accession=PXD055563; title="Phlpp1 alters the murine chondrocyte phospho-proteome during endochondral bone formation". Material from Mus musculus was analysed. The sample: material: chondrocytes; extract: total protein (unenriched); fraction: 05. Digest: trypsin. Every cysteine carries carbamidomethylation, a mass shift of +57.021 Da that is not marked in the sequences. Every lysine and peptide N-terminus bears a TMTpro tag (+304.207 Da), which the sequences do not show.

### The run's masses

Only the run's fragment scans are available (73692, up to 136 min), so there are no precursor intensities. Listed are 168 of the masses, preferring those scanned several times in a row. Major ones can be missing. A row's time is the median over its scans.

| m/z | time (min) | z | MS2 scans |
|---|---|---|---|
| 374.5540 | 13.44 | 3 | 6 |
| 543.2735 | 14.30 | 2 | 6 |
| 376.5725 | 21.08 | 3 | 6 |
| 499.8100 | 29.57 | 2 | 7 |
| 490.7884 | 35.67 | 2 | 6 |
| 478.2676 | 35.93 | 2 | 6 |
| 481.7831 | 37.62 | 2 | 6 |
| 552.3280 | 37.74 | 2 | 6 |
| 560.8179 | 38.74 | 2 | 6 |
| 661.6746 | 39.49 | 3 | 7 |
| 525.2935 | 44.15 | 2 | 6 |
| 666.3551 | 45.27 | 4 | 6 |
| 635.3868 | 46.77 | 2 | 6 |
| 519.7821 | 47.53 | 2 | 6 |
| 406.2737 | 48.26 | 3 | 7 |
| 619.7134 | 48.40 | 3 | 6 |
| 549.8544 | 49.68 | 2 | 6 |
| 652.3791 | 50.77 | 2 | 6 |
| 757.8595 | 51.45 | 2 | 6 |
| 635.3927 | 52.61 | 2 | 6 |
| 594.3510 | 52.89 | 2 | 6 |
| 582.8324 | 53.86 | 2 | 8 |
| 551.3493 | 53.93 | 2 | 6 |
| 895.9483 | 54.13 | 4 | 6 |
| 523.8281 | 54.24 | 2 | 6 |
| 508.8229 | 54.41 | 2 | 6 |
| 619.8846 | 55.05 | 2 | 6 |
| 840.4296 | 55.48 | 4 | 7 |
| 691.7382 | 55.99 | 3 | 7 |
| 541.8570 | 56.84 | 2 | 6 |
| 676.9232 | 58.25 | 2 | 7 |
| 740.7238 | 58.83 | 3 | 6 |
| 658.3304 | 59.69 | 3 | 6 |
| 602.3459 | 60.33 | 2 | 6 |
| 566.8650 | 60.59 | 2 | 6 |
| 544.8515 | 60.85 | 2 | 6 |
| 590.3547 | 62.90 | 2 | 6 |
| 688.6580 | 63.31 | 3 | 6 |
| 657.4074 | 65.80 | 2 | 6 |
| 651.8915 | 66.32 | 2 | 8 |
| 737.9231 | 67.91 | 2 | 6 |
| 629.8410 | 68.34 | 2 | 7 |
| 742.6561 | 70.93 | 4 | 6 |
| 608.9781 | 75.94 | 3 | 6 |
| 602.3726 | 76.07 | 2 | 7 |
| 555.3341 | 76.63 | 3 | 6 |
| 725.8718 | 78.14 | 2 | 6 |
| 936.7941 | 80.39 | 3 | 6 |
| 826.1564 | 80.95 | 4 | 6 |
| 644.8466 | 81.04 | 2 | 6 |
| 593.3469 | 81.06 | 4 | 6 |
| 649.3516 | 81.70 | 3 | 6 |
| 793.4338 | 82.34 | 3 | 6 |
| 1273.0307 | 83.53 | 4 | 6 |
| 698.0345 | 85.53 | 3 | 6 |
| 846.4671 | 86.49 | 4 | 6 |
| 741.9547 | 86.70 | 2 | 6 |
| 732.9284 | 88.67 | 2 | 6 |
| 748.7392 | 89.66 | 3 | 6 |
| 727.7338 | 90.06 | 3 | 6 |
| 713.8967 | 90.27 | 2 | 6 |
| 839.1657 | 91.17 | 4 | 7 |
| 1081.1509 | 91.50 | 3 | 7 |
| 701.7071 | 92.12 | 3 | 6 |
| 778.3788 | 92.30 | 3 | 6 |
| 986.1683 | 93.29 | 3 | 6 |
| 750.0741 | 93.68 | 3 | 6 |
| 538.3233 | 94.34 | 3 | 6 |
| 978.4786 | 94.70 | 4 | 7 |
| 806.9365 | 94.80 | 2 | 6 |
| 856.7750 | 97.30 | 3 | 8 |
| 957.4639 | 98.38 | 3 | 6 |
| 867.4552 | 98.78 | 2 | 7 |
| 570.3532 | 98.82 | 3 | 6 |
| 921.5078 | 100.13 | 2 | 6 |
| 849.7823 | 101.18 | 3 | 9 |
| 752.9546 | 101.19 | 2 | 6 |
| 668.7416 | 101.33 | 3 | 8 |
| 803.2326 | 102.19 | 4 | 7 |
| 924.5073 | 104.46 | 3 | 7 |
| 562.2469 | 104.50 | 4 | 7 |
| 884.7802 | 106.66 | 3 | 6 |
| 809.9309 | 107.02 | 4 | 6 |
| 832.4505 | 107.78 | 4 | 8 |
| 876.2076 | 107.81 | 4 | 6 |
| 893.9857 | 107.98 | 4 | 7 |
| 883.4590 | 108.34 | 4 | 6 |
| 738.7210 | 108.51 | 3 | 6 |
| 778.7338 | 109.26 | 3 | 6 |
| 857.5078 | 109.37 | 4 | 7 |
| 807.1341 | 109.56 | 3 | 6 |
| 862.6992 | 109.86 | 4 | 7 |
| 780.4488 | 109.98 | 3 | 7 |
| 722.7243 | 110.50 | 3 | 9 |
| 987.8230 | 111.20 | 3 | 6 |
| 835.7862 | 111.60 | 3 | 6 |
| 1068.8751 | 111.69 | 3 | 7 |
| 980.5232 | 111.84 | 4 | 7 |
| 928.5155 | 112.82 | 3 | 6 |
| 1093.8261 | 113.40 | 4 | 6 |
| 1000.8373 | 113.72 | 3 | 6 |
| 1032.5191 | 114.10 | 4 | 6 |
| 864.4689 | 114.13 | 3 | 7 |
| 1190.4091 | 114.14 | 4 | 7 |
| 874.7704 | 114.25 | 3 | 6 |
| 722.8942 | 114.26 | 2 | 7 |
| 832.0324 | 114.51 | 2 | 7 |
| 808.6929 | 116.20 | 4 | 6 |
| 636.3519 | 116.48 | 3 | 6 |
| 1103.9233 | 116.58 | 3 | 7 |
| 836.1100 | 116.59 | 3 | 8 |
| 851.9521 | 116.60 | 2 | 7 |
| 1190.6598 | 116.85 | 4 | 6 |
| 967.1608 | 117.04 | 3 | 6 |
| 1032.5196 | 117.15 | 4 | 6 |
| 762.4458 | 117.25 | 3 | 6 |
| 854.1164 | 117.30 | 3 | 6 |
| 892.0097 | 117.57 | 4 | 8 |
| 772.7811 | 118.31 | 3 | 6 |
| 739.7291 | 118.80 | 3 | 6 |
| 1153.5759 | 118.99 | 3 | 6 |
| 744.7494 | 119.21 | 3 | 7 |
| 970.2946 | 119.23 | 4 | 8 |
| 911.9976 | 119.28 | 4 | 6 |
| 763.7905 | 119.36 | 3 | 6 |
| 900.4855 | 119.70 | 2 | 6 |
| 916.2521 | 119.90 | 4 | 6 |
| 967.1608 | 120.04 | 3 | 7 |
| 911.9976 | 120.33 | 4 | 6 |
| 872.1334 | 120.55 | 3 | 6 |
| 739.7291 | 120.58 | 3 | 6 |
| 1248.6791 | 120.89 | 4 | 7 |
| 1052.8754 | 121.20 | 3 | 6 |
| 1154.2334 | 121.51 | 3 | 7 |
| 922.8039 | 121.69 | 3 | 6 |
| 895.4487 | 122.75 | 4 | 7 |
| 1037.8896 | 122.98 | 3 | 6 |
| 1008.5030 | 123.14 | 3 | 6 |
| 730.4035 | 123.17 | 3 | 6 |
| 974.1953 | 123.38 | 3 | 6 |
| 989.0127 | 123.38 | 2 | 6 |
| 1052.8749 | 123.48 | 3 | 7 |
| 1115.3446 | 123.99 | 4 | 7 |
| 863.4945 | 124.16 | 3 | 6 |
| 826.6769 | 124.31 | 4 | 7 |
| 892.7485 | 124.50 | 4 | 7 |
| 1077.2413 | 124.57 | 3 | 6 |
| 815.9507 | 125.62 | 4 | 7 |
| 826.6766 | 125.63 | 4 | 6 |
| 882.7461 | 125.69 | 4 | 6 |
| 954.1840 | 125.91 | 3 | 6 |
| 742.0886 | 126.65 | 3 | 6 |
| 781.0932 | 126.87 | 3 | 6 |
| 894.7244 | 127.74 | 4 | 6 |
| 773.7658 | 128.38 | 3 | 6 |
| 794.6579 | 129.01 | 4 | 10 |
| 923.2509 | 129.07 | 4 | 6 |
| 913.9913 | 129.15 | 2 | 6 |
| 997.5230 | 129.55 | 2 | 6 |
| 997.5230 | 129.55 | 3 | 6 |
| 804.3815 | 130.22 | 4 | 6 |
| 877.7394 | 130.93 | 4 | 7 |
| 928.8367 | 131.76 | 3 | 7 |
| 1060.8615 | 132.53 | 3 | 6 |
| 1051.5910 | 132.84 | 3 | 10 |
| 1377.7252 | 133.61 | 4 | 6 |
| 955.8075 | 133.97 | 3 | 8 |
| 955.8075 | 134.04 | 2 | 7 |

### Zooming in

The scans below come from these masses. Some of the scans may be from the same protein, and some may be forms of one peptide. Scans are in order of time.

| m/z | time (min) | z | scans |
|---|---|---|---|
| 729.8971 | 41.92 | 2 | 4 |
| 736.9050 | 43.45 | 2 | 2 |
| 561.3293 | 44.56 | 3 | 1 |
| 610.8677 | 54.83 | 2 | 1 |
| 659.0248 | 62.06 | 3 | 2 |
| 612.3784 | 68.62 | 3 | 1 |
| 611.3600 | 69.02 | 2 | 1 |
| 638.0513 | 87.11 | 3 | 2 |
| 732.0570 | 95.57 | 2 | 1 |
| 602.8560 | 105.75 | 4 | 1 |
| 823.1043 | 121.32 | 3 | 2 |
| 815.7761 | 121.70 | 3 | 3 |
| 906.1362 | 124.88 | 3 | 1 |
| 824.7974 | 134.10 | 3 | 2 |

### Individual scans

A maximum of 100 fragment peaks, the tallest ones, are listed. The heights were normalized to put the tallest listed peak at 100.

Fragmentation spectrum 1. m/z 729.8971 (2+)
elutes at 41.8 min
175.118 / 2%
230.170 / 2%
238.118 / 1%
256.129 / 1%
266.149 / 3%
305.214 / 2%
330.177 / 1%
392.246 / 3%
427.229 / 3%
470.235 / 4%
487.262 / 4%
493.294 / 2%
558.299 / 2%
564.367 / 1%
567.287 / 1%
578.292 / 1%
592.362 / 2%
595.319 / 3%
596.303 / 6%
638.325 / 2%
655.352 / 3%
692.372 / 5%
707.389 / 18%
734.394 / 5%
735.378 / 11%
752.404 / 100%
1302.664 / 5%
Ions assigned: y1 +R = 175.118 | y5 = 487.262 | y6 +A = 558.299 | y7 +P = 655.352 | y8 +P = 752.404 | b1 +S = 392.246 | b2 +T = 493.294 | b3 +V = 592.362 | b4 +D = 707.389 | y5-17 = 470.235 | y7-17 = 638.325 | y8-18 = 734.394 | y8-17 = 735.378 | a3 = 564.367 | internal APS-18 = 238.118 | internal APS = 256.129 | internal PPA = 266.149 | cleaved tag = 305.214
Candidate sequences:
  STVDPPAPSAGR, 0.99
Protein: T-complex protein 1 subunit eta (Cct7, P80313)

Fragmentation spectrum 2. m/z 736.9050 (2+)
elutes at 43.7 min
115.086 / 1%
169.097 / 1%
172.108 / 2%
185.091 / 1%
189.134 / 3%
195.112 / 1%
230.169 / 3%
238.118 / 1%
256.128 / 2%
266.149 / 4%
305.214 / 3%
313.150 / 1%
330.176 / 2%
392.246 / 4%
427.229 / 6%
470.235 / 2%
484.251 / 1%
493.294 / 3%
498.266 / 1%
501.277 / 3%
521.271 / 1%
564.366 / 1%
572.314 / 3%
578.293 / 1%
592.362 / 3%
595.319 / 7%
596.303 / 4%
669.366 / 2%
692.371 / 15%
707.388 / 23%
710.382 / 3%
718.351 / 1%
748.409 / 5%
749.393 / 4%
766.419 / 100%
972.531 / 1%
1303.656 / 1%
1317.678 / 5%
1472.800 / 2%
Relative to scan 1, this peptide measures about 14.02 Da heavier. Shared peaks include scan 1's b1, b2, b3 and b4. Moved by the same mass: that scan's y1 to 189.134, y5 to 501.277, y6 to 572.314, y7 to 669.366, y8 to 766.419.
Ions assigned: y1 +R[Methyl] = 189.134 | y5 = 501.277 | y6 +A = 572.314 | y7 +P = 669.366 | y8 +P = 766.419 | b1 +S = 392.246 | b2 +T = 493.294 | b3 +V = 592.362 | b4 +D = 707.388 | b7 +PPA = 972.531 | y1-17 = 172.108 | y5-17 = 484.251 | y8-18 = 748.409 | y8-17 = 749.393 | a3 = 564.366 | precursor = 1472.800 | internal PA = 169.097 | internal PS = 185.091 | internal PP = 195.112 | internal APS-18 = 238.118 | internal APS = 256.128 | internal PPA = 266.149 | internal PSAG = 313.150 | internal PPAPSA = 521.271 | cleaved tag = 305.214
Candidate sequences:
  STVDPPAPSAGR[Methyl], 0.90
Protein: T-complex protein 1 subunit eta (Cct7, P80313)

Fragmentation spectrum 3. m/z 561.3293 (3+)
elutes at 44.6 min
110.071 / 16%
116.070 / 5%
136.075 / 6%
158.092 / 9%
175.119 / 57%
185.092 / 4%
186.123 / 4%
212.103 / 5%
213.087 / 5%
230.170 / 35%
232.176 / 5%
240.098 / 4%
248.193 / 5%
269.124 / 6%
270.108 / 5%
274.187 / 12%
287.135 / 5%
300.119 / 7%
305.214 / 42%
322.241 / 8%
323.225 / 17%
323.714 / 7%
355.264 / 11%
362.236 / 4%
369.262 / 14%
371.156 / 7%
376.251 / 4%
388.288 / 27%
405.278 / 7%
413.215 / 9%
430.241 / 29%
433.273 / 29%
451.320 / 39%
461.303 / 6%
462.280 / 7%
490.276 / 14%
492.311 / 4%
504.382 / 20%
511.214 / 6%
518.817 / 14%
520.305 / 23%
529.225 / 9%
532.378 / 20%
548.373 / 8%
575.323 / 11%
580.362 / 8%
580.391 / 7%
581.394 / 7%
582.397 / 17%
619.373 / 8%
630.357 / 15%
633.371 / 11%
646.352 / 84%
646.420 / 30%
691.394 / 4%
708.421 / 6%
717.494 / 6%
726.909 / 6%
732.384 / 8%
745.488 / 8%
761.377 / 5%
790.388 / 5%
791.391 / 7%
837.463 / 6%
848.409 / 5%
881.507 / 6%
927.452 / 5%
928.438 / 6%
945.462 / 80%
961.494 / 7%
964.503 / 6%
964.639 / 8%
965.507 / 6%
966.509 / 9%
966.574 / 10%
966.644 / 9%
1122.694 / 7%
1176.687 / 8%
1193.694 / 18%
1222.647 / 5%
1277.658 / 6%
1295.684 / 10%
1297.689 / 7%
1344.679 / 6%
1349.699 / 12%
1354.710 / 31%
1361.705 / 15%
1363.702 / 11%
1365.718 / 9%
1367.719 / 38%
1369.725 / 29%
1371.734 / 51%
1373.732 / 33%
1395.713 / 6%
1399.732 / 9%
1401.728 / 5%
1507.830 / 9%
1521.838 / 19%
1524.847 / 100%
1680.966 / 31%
Ions assigned: y1 +R = 175.119 | y6 = 646.352 | y7 +D = 761.377 | y8 +S = 848.409 | y9 +P = 945.462 | b1^2 +K = 369.262 | b3^2 +PS = 461.303 | b4^2 +D = 518.817 | b7^2 +ASA = 633.371 | y1-17 = 158.092 | y2-17 = 287.135 | y9-18 = 927.452 | y9-17 = 928.438 | b6-18 = 1176.687 | internal PSD = 300.119 | internal PSDA = 371.156 | internal PSDASA = 529.225 | cleaved tag = 305.214
Candidate sequences:
  KPSDASAIER, 0.99
Protein: USP6 N-terminal-like protein (Usp6nl, Q80XC3)

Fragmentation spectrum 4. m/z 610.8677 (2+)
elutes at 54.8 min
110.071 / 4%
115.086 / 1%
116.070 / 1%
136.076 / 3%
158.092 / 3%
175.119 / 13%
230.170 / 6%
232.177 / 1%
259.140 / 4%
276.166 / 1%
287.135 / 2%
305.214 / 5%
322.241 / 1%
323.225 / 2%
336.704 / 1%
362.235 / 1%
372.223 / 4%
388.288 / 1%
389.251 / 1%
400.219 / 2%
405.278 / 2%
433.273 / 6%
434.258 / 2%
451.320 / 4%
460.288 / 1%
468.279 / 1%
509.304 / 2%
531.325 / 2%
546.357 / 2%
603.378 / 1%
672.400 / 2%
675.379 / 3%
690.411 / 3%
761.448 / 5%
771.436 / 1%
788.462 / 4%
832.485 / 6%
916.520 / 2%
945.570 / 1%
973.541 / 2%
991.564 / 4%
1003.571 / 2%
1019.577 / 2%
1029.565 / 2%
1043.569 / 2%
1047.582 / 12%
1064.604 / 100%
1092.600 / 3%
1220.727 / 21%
Ions assigned: y1 +R = 175.119 | y2 +T = 276.166 | y3 +L = 389.251 | y4 +A = 460.288 | y5 +A = 531.325 | y7 +GS = 675.379 | y8 +L = 788.462 | b1 +Q = 433.273 | b2 +L = 546.357 | b3 +G = 603.378 | b4 +S = 690.411 | b5 +A = 761.448 | b6 +A = 832.485 | b7 +L = 945.570 | y1-17 = 158.092 | y2-17 = 259.140 | y3-17 = 372.223 | y8-17 = 771.436 | b4-18 = 672.400 | a1 = 405.278 | precursor = 1220.727 | internal GSAA = 287.135 | cleaved tag = 305.214
Candidate sequences:
  QLGSAALTR, 0.98
Protein: ADP-ribosylation factor GTPase-activating protein 2 (Arfgap2, Q99K28)

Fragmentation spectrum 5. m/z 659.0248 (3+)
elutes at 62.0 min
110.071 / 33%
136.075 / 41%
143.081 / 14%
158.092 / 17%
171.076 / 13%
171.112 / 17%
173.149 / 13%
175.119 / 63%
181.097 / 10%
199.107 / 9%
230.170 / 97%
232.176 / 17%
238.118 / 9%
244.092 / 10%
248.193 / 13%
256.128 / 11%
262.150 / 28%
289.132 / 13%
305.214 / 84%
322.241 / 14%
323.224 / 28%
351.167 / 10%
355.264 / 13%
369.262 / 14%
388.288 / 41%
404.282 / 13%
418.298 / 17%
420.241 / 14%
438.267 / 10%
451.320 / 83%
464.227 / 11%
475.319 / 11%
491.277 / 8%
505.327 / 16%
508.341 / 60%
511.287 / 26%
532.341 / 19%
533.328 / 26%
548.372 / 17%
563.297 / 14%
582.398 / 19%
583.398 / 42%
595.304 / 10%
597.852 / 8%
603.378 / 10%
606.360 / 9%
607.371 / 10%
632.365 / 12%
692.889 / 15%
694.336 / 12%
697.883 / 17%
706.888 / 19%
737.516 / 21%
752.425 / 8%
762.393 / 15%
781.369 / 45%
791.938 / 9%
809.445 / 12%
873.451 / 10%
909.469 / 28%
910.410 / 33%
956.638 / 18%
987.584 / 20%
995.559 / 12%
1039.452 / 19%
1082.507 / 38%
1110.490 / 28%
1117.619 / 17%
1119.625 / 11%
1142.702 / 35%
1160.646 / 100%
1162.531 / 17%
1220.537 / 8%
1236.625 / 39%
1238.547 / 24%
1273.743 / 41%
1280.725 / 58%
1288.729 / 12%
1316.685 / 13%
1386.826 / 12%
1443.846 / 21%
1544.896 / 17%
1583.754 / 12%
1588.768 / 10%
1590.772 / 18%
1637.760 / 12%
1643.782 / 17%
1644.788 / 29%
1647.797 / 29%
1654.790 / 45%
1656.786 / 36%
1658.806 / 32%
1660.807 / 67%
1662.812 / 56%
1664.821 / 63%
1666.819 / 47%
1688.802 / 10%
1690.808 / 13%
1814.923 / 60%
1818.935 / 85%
Ions assigned: y1 +R = 175.119 | y4 +ASM = 464.227 | y5 +V = 563.297 | y6 +M = 694.336 | y7 +S = 781.369 | y8 +E = 910.410 | y9 +E = 1039.452 | y10 +A = 1110.490 | y11 +Q = 1238.547 | b1 +K = 737.516 | b1^2 = 369.262 | b4^2 +QAE = 533.328 | b5^2 +E = 597.852 | b7^2 +SM = 706.888 | b9^2 +VA = 791.938 | y1-17 = 158.092 | y2-17 = 289.132 | y11-18 = 1220.537 | b6-18^2 = 632.365 | b7-18^2 = 697.883 | cleaved tag = 305.214
Candidate sequences:
  KQAEESMVASMR, 0.99
Protein: ADP-ribosylation factor GTPase-activating protein 2 (Arfgap2, Q99K28)

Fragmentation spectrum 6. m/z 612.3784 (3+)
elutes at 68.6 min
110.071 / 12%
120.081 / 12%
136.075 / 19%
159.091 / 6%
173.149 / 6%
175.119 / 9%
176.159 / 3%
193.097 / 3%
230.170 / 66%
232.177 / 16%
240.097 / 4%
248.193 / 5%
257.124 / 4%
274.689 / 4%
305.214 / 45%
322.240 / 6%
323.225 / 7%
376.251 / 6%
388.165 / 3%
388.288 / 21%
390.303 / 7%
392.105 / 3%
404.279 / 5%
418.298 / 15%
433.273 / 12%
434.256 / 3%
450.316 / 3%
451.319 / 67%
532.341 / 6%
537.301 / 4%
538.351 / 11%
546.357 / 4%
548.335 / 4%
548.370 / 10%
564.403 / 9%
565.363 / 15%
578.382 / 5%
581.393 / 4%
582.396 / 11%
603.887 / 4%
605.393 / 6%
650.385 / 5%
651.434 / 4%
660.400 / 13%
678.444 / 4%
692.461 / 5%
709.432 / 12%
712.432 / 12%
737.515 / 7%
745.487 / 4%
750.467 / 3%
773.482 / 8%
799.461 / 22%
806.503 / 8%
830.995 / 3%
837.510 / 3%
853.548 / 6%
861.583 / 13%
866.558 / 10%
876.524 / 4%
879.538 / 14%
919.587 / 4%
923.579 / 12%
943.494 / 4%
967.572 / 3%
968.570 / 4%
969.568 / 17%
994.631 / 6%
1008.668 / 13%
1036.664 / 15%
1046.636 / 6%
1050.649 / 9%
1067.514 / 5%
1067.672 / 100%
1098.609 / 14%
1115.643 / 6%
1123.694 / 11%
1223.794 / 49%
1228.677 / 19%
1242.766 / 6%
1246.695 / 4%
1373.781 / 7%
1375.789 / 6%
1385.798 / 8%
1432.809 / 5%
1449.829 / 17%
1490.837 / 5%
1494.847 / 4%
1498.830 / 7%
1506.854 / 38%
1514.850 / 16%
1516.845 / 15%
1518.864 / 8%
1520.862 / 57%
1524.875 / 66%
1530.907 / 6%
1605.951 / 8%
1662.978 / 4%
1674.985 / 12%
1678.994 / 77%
Ions assigned: y1 +K = 451.319 | y2 +N = 565.363 | y3 +F = 712.432 | y4 +S = 799.461 | y6 +GL = 969.568 | y7 +E = 1098.609 | b1 +K = 737.515 | b2 +E = 866.558 | b3 +G = 923.579 | b4 +L = 1036.664 | b5 +S = 1123.694 | y2-17 = 548.335 | a4 = 1008.668 | imm. F = 120.081 | cleaved tag = 305.214
Candidate sequences:
  KEGLSFNK, 0.99
Protein: DBH-like monooxygenase protein 1 (Moxd1, Q9CXI3)

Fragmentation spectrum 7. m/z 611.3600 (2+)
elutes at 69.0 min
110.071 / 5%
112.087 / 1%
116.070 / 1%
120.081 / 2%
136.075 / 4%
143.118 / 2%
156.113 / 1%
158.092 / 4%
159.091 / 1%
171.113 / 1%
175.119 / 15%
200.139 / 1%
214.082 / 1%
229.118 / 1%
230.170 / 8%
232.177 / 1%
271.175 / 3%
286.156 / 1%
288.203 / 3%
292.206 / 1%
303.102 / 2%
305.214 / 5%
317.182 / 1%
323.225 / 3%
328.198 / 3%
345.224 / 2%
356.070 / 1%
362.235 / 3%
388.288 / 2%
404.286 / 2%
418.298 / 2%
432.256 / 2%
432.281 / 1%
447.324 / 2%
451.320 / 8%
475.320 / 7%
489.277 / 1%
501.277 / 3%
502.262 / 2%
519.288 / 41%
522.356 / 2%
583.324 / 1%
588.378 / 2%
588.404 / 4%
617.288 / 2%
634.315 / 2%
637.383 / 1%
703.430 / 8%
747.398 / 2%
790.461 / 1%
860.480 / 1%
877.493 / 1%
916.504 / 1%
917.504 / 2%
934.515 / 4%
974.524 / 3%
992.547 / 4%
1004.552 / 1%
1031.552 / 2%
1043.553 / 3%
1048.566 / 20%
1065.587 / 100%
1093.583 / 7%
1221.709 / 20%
Ions assigned: y1 +R = 175.119 | y2 +L = 288.203 | y3 +G = 345.224 | y4 +S = 432.256 | y5 +S = 519.288 | y6 +D = 634.315 | y7 +I = 747.398 | y8 +L = 860.480 | b1 +G = 362.235 | b2 +L = 475.320 | b3 +I = 588.404 | b4 +D = 703.430 | b5 +S = 790.461 | b6 +S = 877.493 | b7 +G = 934.515 | y1-17 = 158.092 | y2-17 = 271.175 | y3-17 = 328.198 | y5-18 = 501.277 | y5-17 = 502.262 | y6-17 = 617.288 | b7-18 = 916.504 | a2 = 447.324 | precursor = 1221.709 | imm. R-17 = 112.087 | cleaved tag = 305.214
Candidate sequences:
  GLIDSSGLR, 0.99
Protein: DBH-like monooxygenase protein 1 (Moxd1, Q9CXI3)

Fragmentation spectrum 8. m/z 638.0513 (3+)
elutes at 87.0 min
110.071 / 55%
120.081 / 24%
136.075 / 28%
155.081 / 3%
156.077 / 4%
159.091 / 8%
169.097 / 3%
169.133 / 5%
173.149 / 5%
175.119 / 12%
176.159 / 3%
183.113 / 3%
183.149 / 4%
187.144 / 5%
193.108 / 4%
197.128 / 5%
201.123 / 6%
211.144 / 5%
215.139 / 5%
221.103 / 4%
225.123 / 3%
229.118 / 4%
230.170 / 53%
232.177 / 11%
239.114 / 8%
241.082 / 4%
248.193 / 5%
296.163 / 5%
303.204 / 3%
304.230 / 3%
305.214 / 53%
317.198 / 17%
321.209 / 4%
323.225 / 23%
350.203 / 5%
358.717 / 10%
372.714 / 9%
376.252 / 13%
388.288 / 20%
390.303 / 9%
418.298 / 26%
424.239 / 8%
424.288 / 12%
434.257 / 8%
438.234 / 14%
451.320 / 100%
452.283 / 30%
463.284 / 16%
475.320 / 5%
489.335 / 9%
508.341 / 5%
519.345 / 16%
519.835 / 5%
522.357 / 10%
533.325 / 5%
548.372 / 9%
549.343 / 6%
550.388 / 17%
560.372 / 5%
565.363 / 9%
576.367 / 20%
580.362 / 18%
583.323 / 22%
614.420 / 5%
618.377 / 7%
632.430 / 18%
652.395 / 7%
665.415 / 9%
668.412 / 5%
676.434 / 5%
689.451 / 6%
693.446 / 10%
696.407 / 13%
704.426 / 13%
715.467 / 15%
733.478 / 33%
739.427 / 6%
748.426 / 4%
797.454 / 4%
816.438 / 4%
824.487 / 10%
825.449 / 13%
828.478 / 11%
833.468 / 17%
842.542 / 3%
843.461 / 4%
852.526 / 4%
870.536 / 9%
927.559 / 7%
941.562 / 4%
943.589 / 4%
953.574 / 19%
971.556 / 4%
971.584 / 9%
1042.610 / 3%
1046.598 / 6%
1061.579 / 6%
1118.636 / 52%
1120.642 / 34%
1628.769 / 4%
Ions assigned: y1 +K = 451.320 | y2 +V = 550.388 | y3 +D = 665.415 | y4 +Y = 828.478 | y5 +L = 941.562 | y6 +T = 1042.610 | b1 +I = 418.298 | b2 +T = 519.345 | b3 +L = 632.430 | b4 +T = 733.478 | b5 +H = 870.536 | b6 +T = 971.584 | b3-18 = 614.420 | b4-18 = 715.467 | b5-18 = 852.526 | b6-18 = 953.574 | a1 = 390.303 | a5 = 842.542 | a6 = 943.589 | imm. H = 110.071 | imm. Y = 136.075 | cleaved tag = 305.214
Candidate sequences:
  ITLTHTLYDVK, 0.99
Protein: Kinesin family member 13B (Kif13b, A0A286YCV9)

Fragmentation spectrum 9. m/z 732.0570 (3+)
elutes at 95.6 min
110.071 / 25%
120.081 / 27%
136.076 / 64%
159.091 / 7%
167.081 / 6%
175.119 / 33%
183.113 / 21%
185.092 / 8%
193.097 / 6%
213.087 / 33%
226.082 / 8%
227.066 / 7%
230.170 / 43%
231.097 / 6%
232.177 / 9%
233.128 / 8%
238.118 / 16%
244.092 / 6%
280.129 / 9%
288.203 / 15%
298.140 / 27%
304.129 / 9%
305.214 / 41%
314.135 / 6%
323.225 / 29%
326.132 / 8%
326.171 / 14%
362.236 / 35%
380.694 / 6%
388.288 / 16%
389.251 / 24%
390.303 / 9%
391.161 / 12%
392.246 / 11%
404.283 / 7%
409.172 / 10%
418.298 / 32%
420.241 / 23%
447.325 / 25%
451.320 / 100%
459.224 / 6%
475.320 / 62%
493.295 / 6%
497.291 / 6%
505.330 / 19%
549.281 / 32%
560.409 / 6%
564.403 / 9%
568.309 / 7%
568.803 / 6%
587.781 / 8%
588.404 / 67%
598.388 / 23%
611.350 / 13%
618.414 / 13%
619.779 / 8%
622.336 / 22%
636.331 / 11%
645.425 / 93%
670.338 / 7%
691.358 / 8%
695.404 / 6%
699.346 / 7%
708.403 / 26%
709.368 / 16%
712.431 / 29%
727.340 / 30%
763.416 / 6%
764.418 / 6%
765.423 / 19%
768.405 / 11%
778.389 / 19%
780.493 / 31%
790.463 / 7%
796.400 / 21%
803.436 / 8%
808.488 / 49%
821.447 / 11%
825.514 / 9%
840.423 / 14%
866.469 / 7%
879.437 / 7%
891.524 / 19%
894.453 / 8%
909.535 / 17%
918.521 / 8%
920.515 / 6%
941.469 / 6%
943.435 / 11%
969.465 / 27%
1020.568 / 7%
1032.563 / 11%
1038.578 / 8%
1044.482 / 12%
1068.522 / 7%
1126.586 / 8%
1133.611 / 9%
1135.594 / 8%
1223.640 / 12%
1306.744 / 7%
Ions assigned: y1 +K = 451.320 | y2 +F = 598.388 | y3 +N = 712.431 | y4 +L = 825.514 | b1 +S = 392.246 | b2 +T = 493.295 | b3 +E = 622.336 | b4 +S = 709.368 | b5 +S = 796.400 | b6 +M[Oxidation] = 943.435 | b7 +T = 1044.482 | y3-17 = 695.404 | y4-17 = 808.488 | b4-18 = 691.358 | b5-18 = 778.389 | b6-64 = 879.437 | a5 = 768.405 | internal TPD = 314.135 | internal PDL = 326.171 | imm. F = 120.081 | cleaved tag = 305.214
Candidate sequences:
  STESSM[Oxidation]TPDLLNFK, 0.99
Protein: Myosin phosphatase Rho-interacting protein (Mprip, P97434)

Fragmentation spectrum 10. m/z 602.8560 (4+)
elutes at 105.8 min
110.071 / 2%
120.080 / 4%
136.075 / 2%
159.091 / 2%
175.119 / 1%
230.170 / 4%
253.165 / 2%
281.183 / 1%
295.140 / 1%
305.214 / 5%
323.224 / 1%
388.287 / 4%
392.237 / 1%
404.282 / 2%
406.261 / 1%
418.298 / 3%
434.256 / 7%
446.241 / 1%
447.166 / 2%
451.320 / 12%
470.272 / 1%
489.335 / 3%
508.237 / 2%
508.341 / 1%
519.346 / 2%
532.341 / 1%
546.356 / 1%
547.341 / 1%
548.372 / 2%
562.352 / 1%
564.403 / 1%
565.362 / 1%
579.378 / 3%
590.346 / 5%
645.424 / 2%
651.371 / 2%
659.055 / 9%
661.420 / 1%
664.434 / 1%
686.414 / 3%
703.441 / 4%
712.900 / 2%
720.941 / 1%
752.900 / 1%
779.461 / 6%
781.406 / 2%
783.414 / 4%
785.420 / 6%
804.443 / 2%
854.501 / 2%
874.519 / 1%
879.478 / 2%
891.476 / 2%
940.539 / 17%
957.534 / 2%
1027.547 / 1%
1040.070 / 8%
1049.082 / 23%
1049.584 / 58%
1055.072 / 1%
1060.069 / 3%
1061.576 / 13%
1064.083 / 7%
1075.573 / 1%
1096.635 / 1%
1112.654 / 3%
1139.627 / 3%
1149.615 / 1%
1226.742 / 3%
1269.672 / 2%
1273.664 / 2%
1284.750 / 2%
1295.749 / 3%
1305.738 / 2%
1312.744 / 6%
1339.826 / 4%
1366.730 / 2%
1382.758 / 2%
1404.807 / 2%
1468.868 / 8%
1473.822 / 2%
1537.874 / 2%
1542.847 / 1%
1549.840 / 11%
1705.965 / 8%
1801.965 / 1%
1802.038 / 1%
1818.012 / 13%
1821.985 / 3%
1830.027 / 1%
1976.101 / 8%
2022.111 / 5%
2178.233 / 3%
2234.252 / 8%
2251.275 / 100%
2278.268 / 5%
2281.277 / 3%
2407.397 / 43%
Ions assigned: y1 +K = 451.320 | y2 +Q = 579.378 | y5 +PIE[Cation:Na] = 940.539 | y8 +LLE = 1295.749 | y9^2 +E = 712.900 | y10 +L = 1537.874 | y12 +PA = 1705.965 | y14^3 +IR = 659.055 | b1 +E = 434.256 | b2 +I = 547.341 | b3 +R = 703.441 | b8 = 1226.742 | b9 +L = 1339.826 | b10 +E = 1468.868 | b13 +PIE[Cation:Na] = 1830.027 | y2-17 = 562.352 | b3-17 = 686.414 | b4-17^2 = 392.237 | b5-17 = 854.501 | b7-17 = 1096.635 | a1 = 406.261 | a2 = 519.346 | a13 = 1802.038 | cleaved tag = 305.214
Candidate sequences:
  EIRPALELLEPIEQK + a sodium ion in place of a proton (+21.982 Da) (site open), 0.90
Protein: Rab GDP dissociation inhibitor beta (Gdi2, Q61598)

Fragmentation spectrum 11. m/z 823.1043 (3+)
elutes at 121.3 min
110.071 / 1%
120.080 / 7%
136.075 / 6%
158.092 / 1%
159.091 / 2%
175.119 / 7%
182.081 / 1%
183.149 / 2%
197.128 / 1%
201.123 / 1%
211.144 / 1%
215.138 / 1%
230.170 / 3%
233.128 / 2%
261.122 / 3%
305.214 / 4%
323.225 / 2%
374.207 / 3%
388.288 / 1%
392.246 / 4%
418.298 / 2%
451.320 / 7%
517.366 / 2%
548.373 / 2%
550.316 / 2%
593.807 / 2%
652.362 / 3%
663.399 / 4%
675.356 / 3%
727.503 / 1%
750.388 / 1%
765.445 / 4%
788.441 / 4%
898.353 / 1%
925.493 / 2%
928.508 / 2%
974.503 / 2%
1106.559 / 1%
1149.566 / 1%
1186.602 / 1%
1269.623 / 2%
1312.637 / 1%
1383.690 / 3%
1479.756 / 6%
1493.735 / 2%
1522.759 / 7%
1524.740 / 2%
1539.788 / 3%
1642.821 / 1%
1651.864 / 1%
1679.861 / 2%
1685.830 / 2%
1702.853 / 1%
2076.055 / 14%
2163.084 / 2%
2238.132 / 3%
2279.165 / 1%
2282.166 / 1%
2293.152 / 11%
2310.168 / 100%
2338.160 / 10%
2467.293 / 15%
Ions assigned: y1 +R = 175.119 | y6 = 675.356 | y7 +L = 788.441 | y14 = 1539.788 | y15 +Y = 1702.853 | y18 +PYL = 2076.055 | b1 +S = 392.246 | b3 +PY = 652.362 | b4 +L = 765.445 | b5 +Y = 928.508 | b12 = 1679.861 | y1-17 = 158.092 | y11-17 = 1149.566 | y12-17 = 1312.637 | y14-17 = 1522.759 | y15-17 = 1685.830 | a12 = 1651.864 | precursor = 2467.293 | internal PYL = 374.207 | imm. F = 120.080 | imm. Y = 136.075 | cleaved tag = 305.214
Candidate sequences:
  SPYLYPLYGLGELPQGFAR with a sodium ion in place of a proton (+21.982 Da) (unlocalised), 0.40
  other, 0.60
Protein: Rab GDP dissociation inhibitor beta (Gdi2, Q61598) (or a close relative), if the peptide is right

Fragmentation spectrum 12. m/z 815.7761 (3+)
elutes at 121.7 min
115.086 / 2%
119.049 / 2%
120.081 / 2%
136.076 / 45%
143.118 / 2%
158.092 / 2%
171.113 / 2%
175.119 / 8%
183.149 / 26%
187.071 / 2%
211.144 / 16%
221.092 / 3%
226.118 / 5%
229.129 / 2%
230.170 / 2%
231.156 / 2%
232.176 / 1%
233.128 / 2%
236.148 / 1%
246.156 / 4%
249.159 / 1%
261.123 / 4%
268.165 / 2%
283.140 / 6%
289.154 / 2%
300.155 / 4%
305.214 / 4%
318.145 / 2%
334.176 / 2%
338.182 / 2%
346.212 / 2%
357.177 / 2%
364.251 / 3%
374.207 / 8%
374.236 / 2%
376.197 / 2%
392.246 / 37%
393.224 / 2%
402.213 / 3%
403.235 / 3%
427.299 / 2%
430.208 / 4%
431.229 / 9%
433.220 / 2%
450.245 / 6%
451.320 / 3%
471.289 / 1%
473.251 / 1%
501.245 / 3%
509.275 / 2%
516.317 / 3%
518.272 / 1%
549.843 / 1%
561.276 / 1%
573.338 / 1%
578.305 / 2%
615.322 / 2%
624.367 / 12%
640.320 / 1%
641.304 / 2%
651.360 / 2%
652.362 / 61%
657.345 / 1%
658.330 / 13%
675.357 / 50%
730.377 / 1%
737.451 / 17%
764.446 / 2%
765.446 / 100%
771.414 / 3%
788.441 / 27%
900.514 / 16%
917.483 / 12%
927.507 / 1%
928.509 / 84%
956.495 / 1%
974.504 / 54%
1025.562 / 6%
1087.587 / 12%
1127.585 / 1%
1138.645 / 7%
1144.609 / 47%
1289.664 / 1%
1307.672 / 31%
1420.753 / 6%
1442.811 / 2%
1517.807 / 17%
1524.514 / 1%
Ions assigned: y1 +R = 175.119 | y2 +A = 246.156 | y3 +F = 393.224 | y4 +G = 450.245 | y5 +Q = 578.305 | y6 +P = 675.357 | y6^2 = 338.182 | y7 +L = 788.441 | y8 +E = 917.483 | y9 +G = 974.504 | y10 +L = 1087.587 | y11 +G = 1144.609 | y12 +Y = 1307.672 | y13 +L = 1420.753 | y14 +P = 1517.807 | b1 +S = 392.246 | b3 +PY = 652.362 | b4 +L = 765.446 | b5 +Y = 928.509 | b6 +P = 1025.562 | b7 +L = 1138.645 | y1-17 = 158.092 | y2-17 = 229.129 | y3-17 = 376.197 | y4-17 = 433.220 | y5-17 = 561.276 | y6-17 = 658.330 | y7-17 = 771.414 | y9-18 = 956.495 | y11-17 = 1127.585 | y12-18 = 1289.664 | b2-18 = 471.289 | a1 = 364.251 | a3 = 624.367 | a4 = 737.451 | a5 = 900.514 | internal GL-28 = 143.118 | internal GL = 171.113 | internal PL-28 = 183.149 | internal GE = 187.071 | internal PL = 211.144 | internal YG = 221.092 | internal PQ = 226.118 | internal PY-28 = 233.128 | internal PY = 261.123 | internal PQG = 283.140 | internal LGE = 300.155 | internal LYG = 334.176 | internal GLGE = 357.177 | internal PYL = 374.207 | internal PQGF = 430.208 | internal PLYG = 431.229 | internal PQGFA = 501.245 | imm. F = 120.081 | imm. Y = 136.076 | cleaved tag = 305.214
Candidate sequences:
  SPYLYPLYGLGELPQGFAR, 0.99
Protein: Rab GDP dissociation inhibitor beta (Gdi2, Q61598) (or a close relative)

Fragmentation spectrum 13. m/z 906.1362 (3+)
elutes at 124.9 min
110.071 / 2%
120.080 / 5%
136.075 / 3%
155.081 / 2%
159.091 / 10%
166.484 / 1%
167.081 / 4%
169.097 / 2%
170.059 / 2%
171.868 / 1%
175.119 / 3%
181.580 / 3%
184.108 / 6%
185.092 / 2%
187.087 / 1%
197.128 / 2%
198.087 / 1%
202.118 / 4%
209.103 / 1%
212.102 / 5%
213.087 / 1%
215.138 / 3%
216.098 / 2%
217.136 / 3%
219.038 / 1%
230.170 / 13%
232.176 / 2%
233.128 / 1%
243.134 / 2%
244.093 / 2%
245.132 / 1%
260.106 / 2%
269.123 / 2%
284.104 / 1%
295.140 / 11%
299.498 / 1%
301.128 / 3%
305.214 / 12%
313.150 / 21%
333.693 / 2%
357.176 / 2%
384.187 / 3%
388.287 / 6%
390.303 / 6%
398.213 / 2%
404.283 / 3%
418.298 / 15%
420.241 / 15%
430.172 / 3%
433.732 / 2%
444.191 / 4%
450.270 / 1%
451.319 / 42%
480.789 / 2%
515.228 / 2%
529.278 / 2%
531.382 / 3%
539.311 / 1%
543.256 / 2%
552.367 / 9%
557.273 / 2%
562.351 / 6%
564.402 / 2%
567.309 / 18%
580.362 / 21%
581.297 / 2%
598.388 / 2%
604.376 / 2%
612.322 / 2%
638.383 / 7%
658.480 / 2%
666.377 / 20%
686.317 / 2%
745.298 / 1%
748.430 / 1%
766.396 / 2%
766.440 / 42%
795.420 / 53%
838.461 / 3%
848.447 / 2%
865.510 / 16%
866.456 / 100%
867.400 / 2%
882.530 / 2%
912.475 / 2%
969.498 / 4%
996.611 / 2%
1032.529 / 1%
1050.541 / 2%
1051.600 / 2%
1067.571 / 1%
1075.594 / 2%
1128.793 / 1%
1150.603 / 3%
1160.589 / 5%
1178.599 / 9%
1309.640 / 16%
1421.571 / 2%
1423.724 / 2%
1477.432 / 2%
Ions assigned: y1 +K = 451.319 | y2 +E = 580.362 | y3 +W = 766.440 | y4 +V = 865.510 | y16^3 = 766.396 | b1 +D = 420.241 | b2 +F = 567.309 | b3 +V = 666.377 | b4 +E = 795.420 | b5 +A = 866.456 | b7 +PS = 1050.541 | b8 +Q = 1178.599 | b9 +M = 1309.640 | y2-18 = 562.351 | y3-18 = 748.430 | b5-18 = 848.447 | b7-18 = 1032.529 | b8-18 = 1160.589 | a2 = 539.311 | a3 = 638.383 | a5 = 838.461 | a8 = 1150.603 | internal PS-18 = 167.081 | internal AP = 169.097 | internal PS = 185.092 | internal SQ-18 = 198.087 | internal LE-28 = 215.138 | internal SQ = 216.098 | internal ML-28 = 217.136 | internal LE = 243.134 | internal EN = 244.093 | internal ML = 245.132 | internal QM = 260.106 | internal PSQ-18 = 295.140 | internal NW = 301.128 | internal PSQ = 313.150 | internal LEN = 357.176 | internal APSQ = 384.187 | internal ENW = 430.172 | internal PSQM = 444.191 | internal LENW = 543.256 | internal PSQML = 557.273 | internal PSQMLE = 686.317 | imm. F = 120.080 | imm. W = 159.091 | cleaved tag = 305.214
Candidate sequences:
  DFVEAPSQMLENWVWEK, 0.99
Protein: Thimet oligopeptidase (Thop1, Q8C1A5)

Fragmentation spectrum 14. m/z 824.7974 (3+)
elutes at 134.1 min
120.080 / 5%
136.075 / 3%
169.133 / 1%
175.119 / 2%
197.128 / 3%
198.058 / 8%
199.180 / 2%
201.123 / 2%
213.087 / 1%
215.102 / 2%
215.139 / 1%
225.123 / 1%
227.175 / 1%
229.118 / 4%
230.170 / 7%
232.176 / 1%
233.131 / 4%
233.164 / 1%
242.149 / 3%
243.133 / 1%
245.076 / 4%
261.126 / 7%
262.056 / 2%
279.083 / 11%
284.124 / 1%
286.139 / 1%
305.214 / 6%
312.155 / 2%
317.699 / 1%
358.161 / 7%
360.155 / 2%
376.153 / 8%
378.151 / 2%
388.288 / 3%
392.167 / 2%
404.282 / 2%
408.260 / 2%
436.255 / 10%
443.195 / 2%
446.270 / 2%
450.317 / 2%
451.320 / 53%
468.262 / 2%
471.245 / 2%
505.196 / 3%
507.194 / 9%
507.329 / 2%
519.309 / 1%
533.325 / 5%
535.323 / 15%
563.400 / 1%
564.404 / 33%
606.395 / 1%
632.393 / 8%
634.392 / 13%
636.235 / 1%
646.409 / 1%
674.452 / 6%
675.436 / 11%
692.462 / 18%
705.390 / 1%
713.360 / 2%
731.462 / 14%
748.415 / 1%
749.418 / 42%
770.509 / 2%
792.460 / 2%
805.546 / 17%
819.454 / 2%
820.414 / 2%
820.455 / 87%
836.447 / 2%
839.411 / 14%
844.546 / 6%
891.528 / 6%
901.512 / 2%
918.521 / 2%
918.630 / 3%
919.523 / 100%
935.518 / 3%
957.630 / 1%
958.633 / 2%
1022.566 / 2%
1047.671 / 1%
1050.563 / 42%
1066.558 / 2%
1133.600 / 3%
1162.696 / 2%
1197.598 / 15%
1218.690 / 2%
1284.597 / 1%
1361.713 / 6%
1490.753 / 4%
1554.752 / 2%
Ions assigned: y1 +K = 451.320 | y2 +L = 564.404 | y3 +Q = 692.462 | y4 +L = 805.546 | y5 +L = 918.630 | y6 +E = 1047.671 | y7 +D = 1162.696 | b1 +M = 436.255 | b2 +V = 535.323 | b3 +V = 634.392 | b4 +D = 749.418 | b5 +A = 820.455 | b6 +V = 919.523 | b7 +M = 1050.563 | b8 +M[Oxidation] = 1197.598 | b11 +LDE = 1554.752 | y3-18 = 674.452 | y3-17 = 675.436 | b6-18 = 901.512 | b8-64 = 1133.600 | b10-64 = 1361.713 | b11-64 = 1490.753 | a1 = 408.260 | a2 = 507.329 | a3 = 606.395 | a5 = 792.460 | a6 = 891.528 | a7 = 1022.566 | internal LL-28 = 199.180 | internal LD-28 = 201.123 | internal VD = 215.102 | internal EL-28 = 215.139 | internal EL-18 = 225.123 | internal LL = 227.175 | internal LD = 229.118 | internal M[Oxidation]L-28 = 233.131 | internal LQ = 242.149 | internal EL = 243.133 | internal DE = 245.076 | internal M[Oxidation]L = 261.126 | internal MM[Oxidation] = 279.083 | internal VDA = 286.139 | internal LDE = 358.161 | internal M[Oxidation]LD = 376.153 | internal VMM[Oxidation] = 378.151 | internal MM[Oxidation]L = 392.167 | internal LDEL = 471.245 | internal M[Oxidation]LDE = 505.196 | internal MM[Oxidation]LD = 507.194 | cleaved tag = 305.214
Candidate sequences:
  MVVDAVMM[Oxidation]LDELLQLK, 0.85
  MVVDAVM[Oxidation]MLDELLQLK, 0.15
Too few site-determining ions to place the modification firmly.
Protein: T-complex protein 1 subunit eta (Cct7, P80313)

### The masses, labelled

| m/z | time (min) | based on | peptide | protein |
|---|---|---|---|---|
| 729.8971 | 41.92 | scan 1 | STVDPPAPSAGR | Cct7 |
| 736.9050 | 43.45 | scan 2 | STVDPPAPSAGR[Methyl] | Cct7 |
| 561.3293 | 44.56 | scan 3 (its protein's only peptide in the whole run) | KPSDASAIER | Usp6nl (rests on one peptide) |
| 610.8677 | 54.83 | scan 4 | QLGSAALTR | Arfgap2 |
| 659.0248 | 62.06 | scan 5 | KQAEESMVASMR | Arfgap2 |
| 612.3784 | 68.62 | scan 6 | KEGLSFNK | Moxd1 |
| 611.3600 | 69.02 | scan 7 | GLIDSSGLR | Moxd1 |
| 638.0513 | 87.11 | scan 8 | ITLTHTLYDVK | Kif13b |
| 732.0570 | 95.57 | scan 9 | STESSM[Oxidation]TPDLLNFK | Mprip |
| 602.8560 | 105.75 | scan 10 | EIRPALELLEPIEQK, carrying a sodium ion in place of a proton (+21.982 Da) at an undetermined site | Gdi2 |
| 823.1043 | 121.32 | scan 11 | SPYLYPLYGLGELPQGFAR with a sodium ion in place of a proton (+21.982 Da) (unlocalised) (only a guess) | Gdi2 (or a close relative), if the peptide is right |
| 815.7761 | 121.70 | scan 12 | SPYLYPLYGLGELPQGFAR | Gdi2 (or a close relative) |
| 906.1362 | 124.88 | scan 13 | DFVEAPSQMLENWVWEK | Thop1 |
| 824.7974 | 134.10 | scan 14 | MVVDAVMM[Oxidation]LDELLQLK (site uncertain) | Cct7 |

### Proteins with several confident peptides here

- Scans 1, 2 and 14: 2 peptides of T-complex protein 1 subunit eta (Cct7, P80313). These scans cover residues 178-193 and 525-536 of its 544 residues.
- Scans 4 and 5: 2 peptides of ADP-ribosylation factor GTPase-activating protein 2 (Arfgap2, Q99K28). These scans cover residues 120-128 and 263-274 of its 520 residues.
- Scans 6 and 7: 2 peptides of DBH-like monooxygenase protein 1 (Moxd1, Q9CXI3). These scans cover residues 316-324 and 532-539 of its 613 residues.
- Scans 10 and 12: 2 peptides of Rab GDP dissociation inhibitor beta (Gdi2, Q61598). These scans cover residues 222-240 and 365-379 of its 445 residues. 1 of the peptides could also come from a close relative. Scan 11 may belong here too.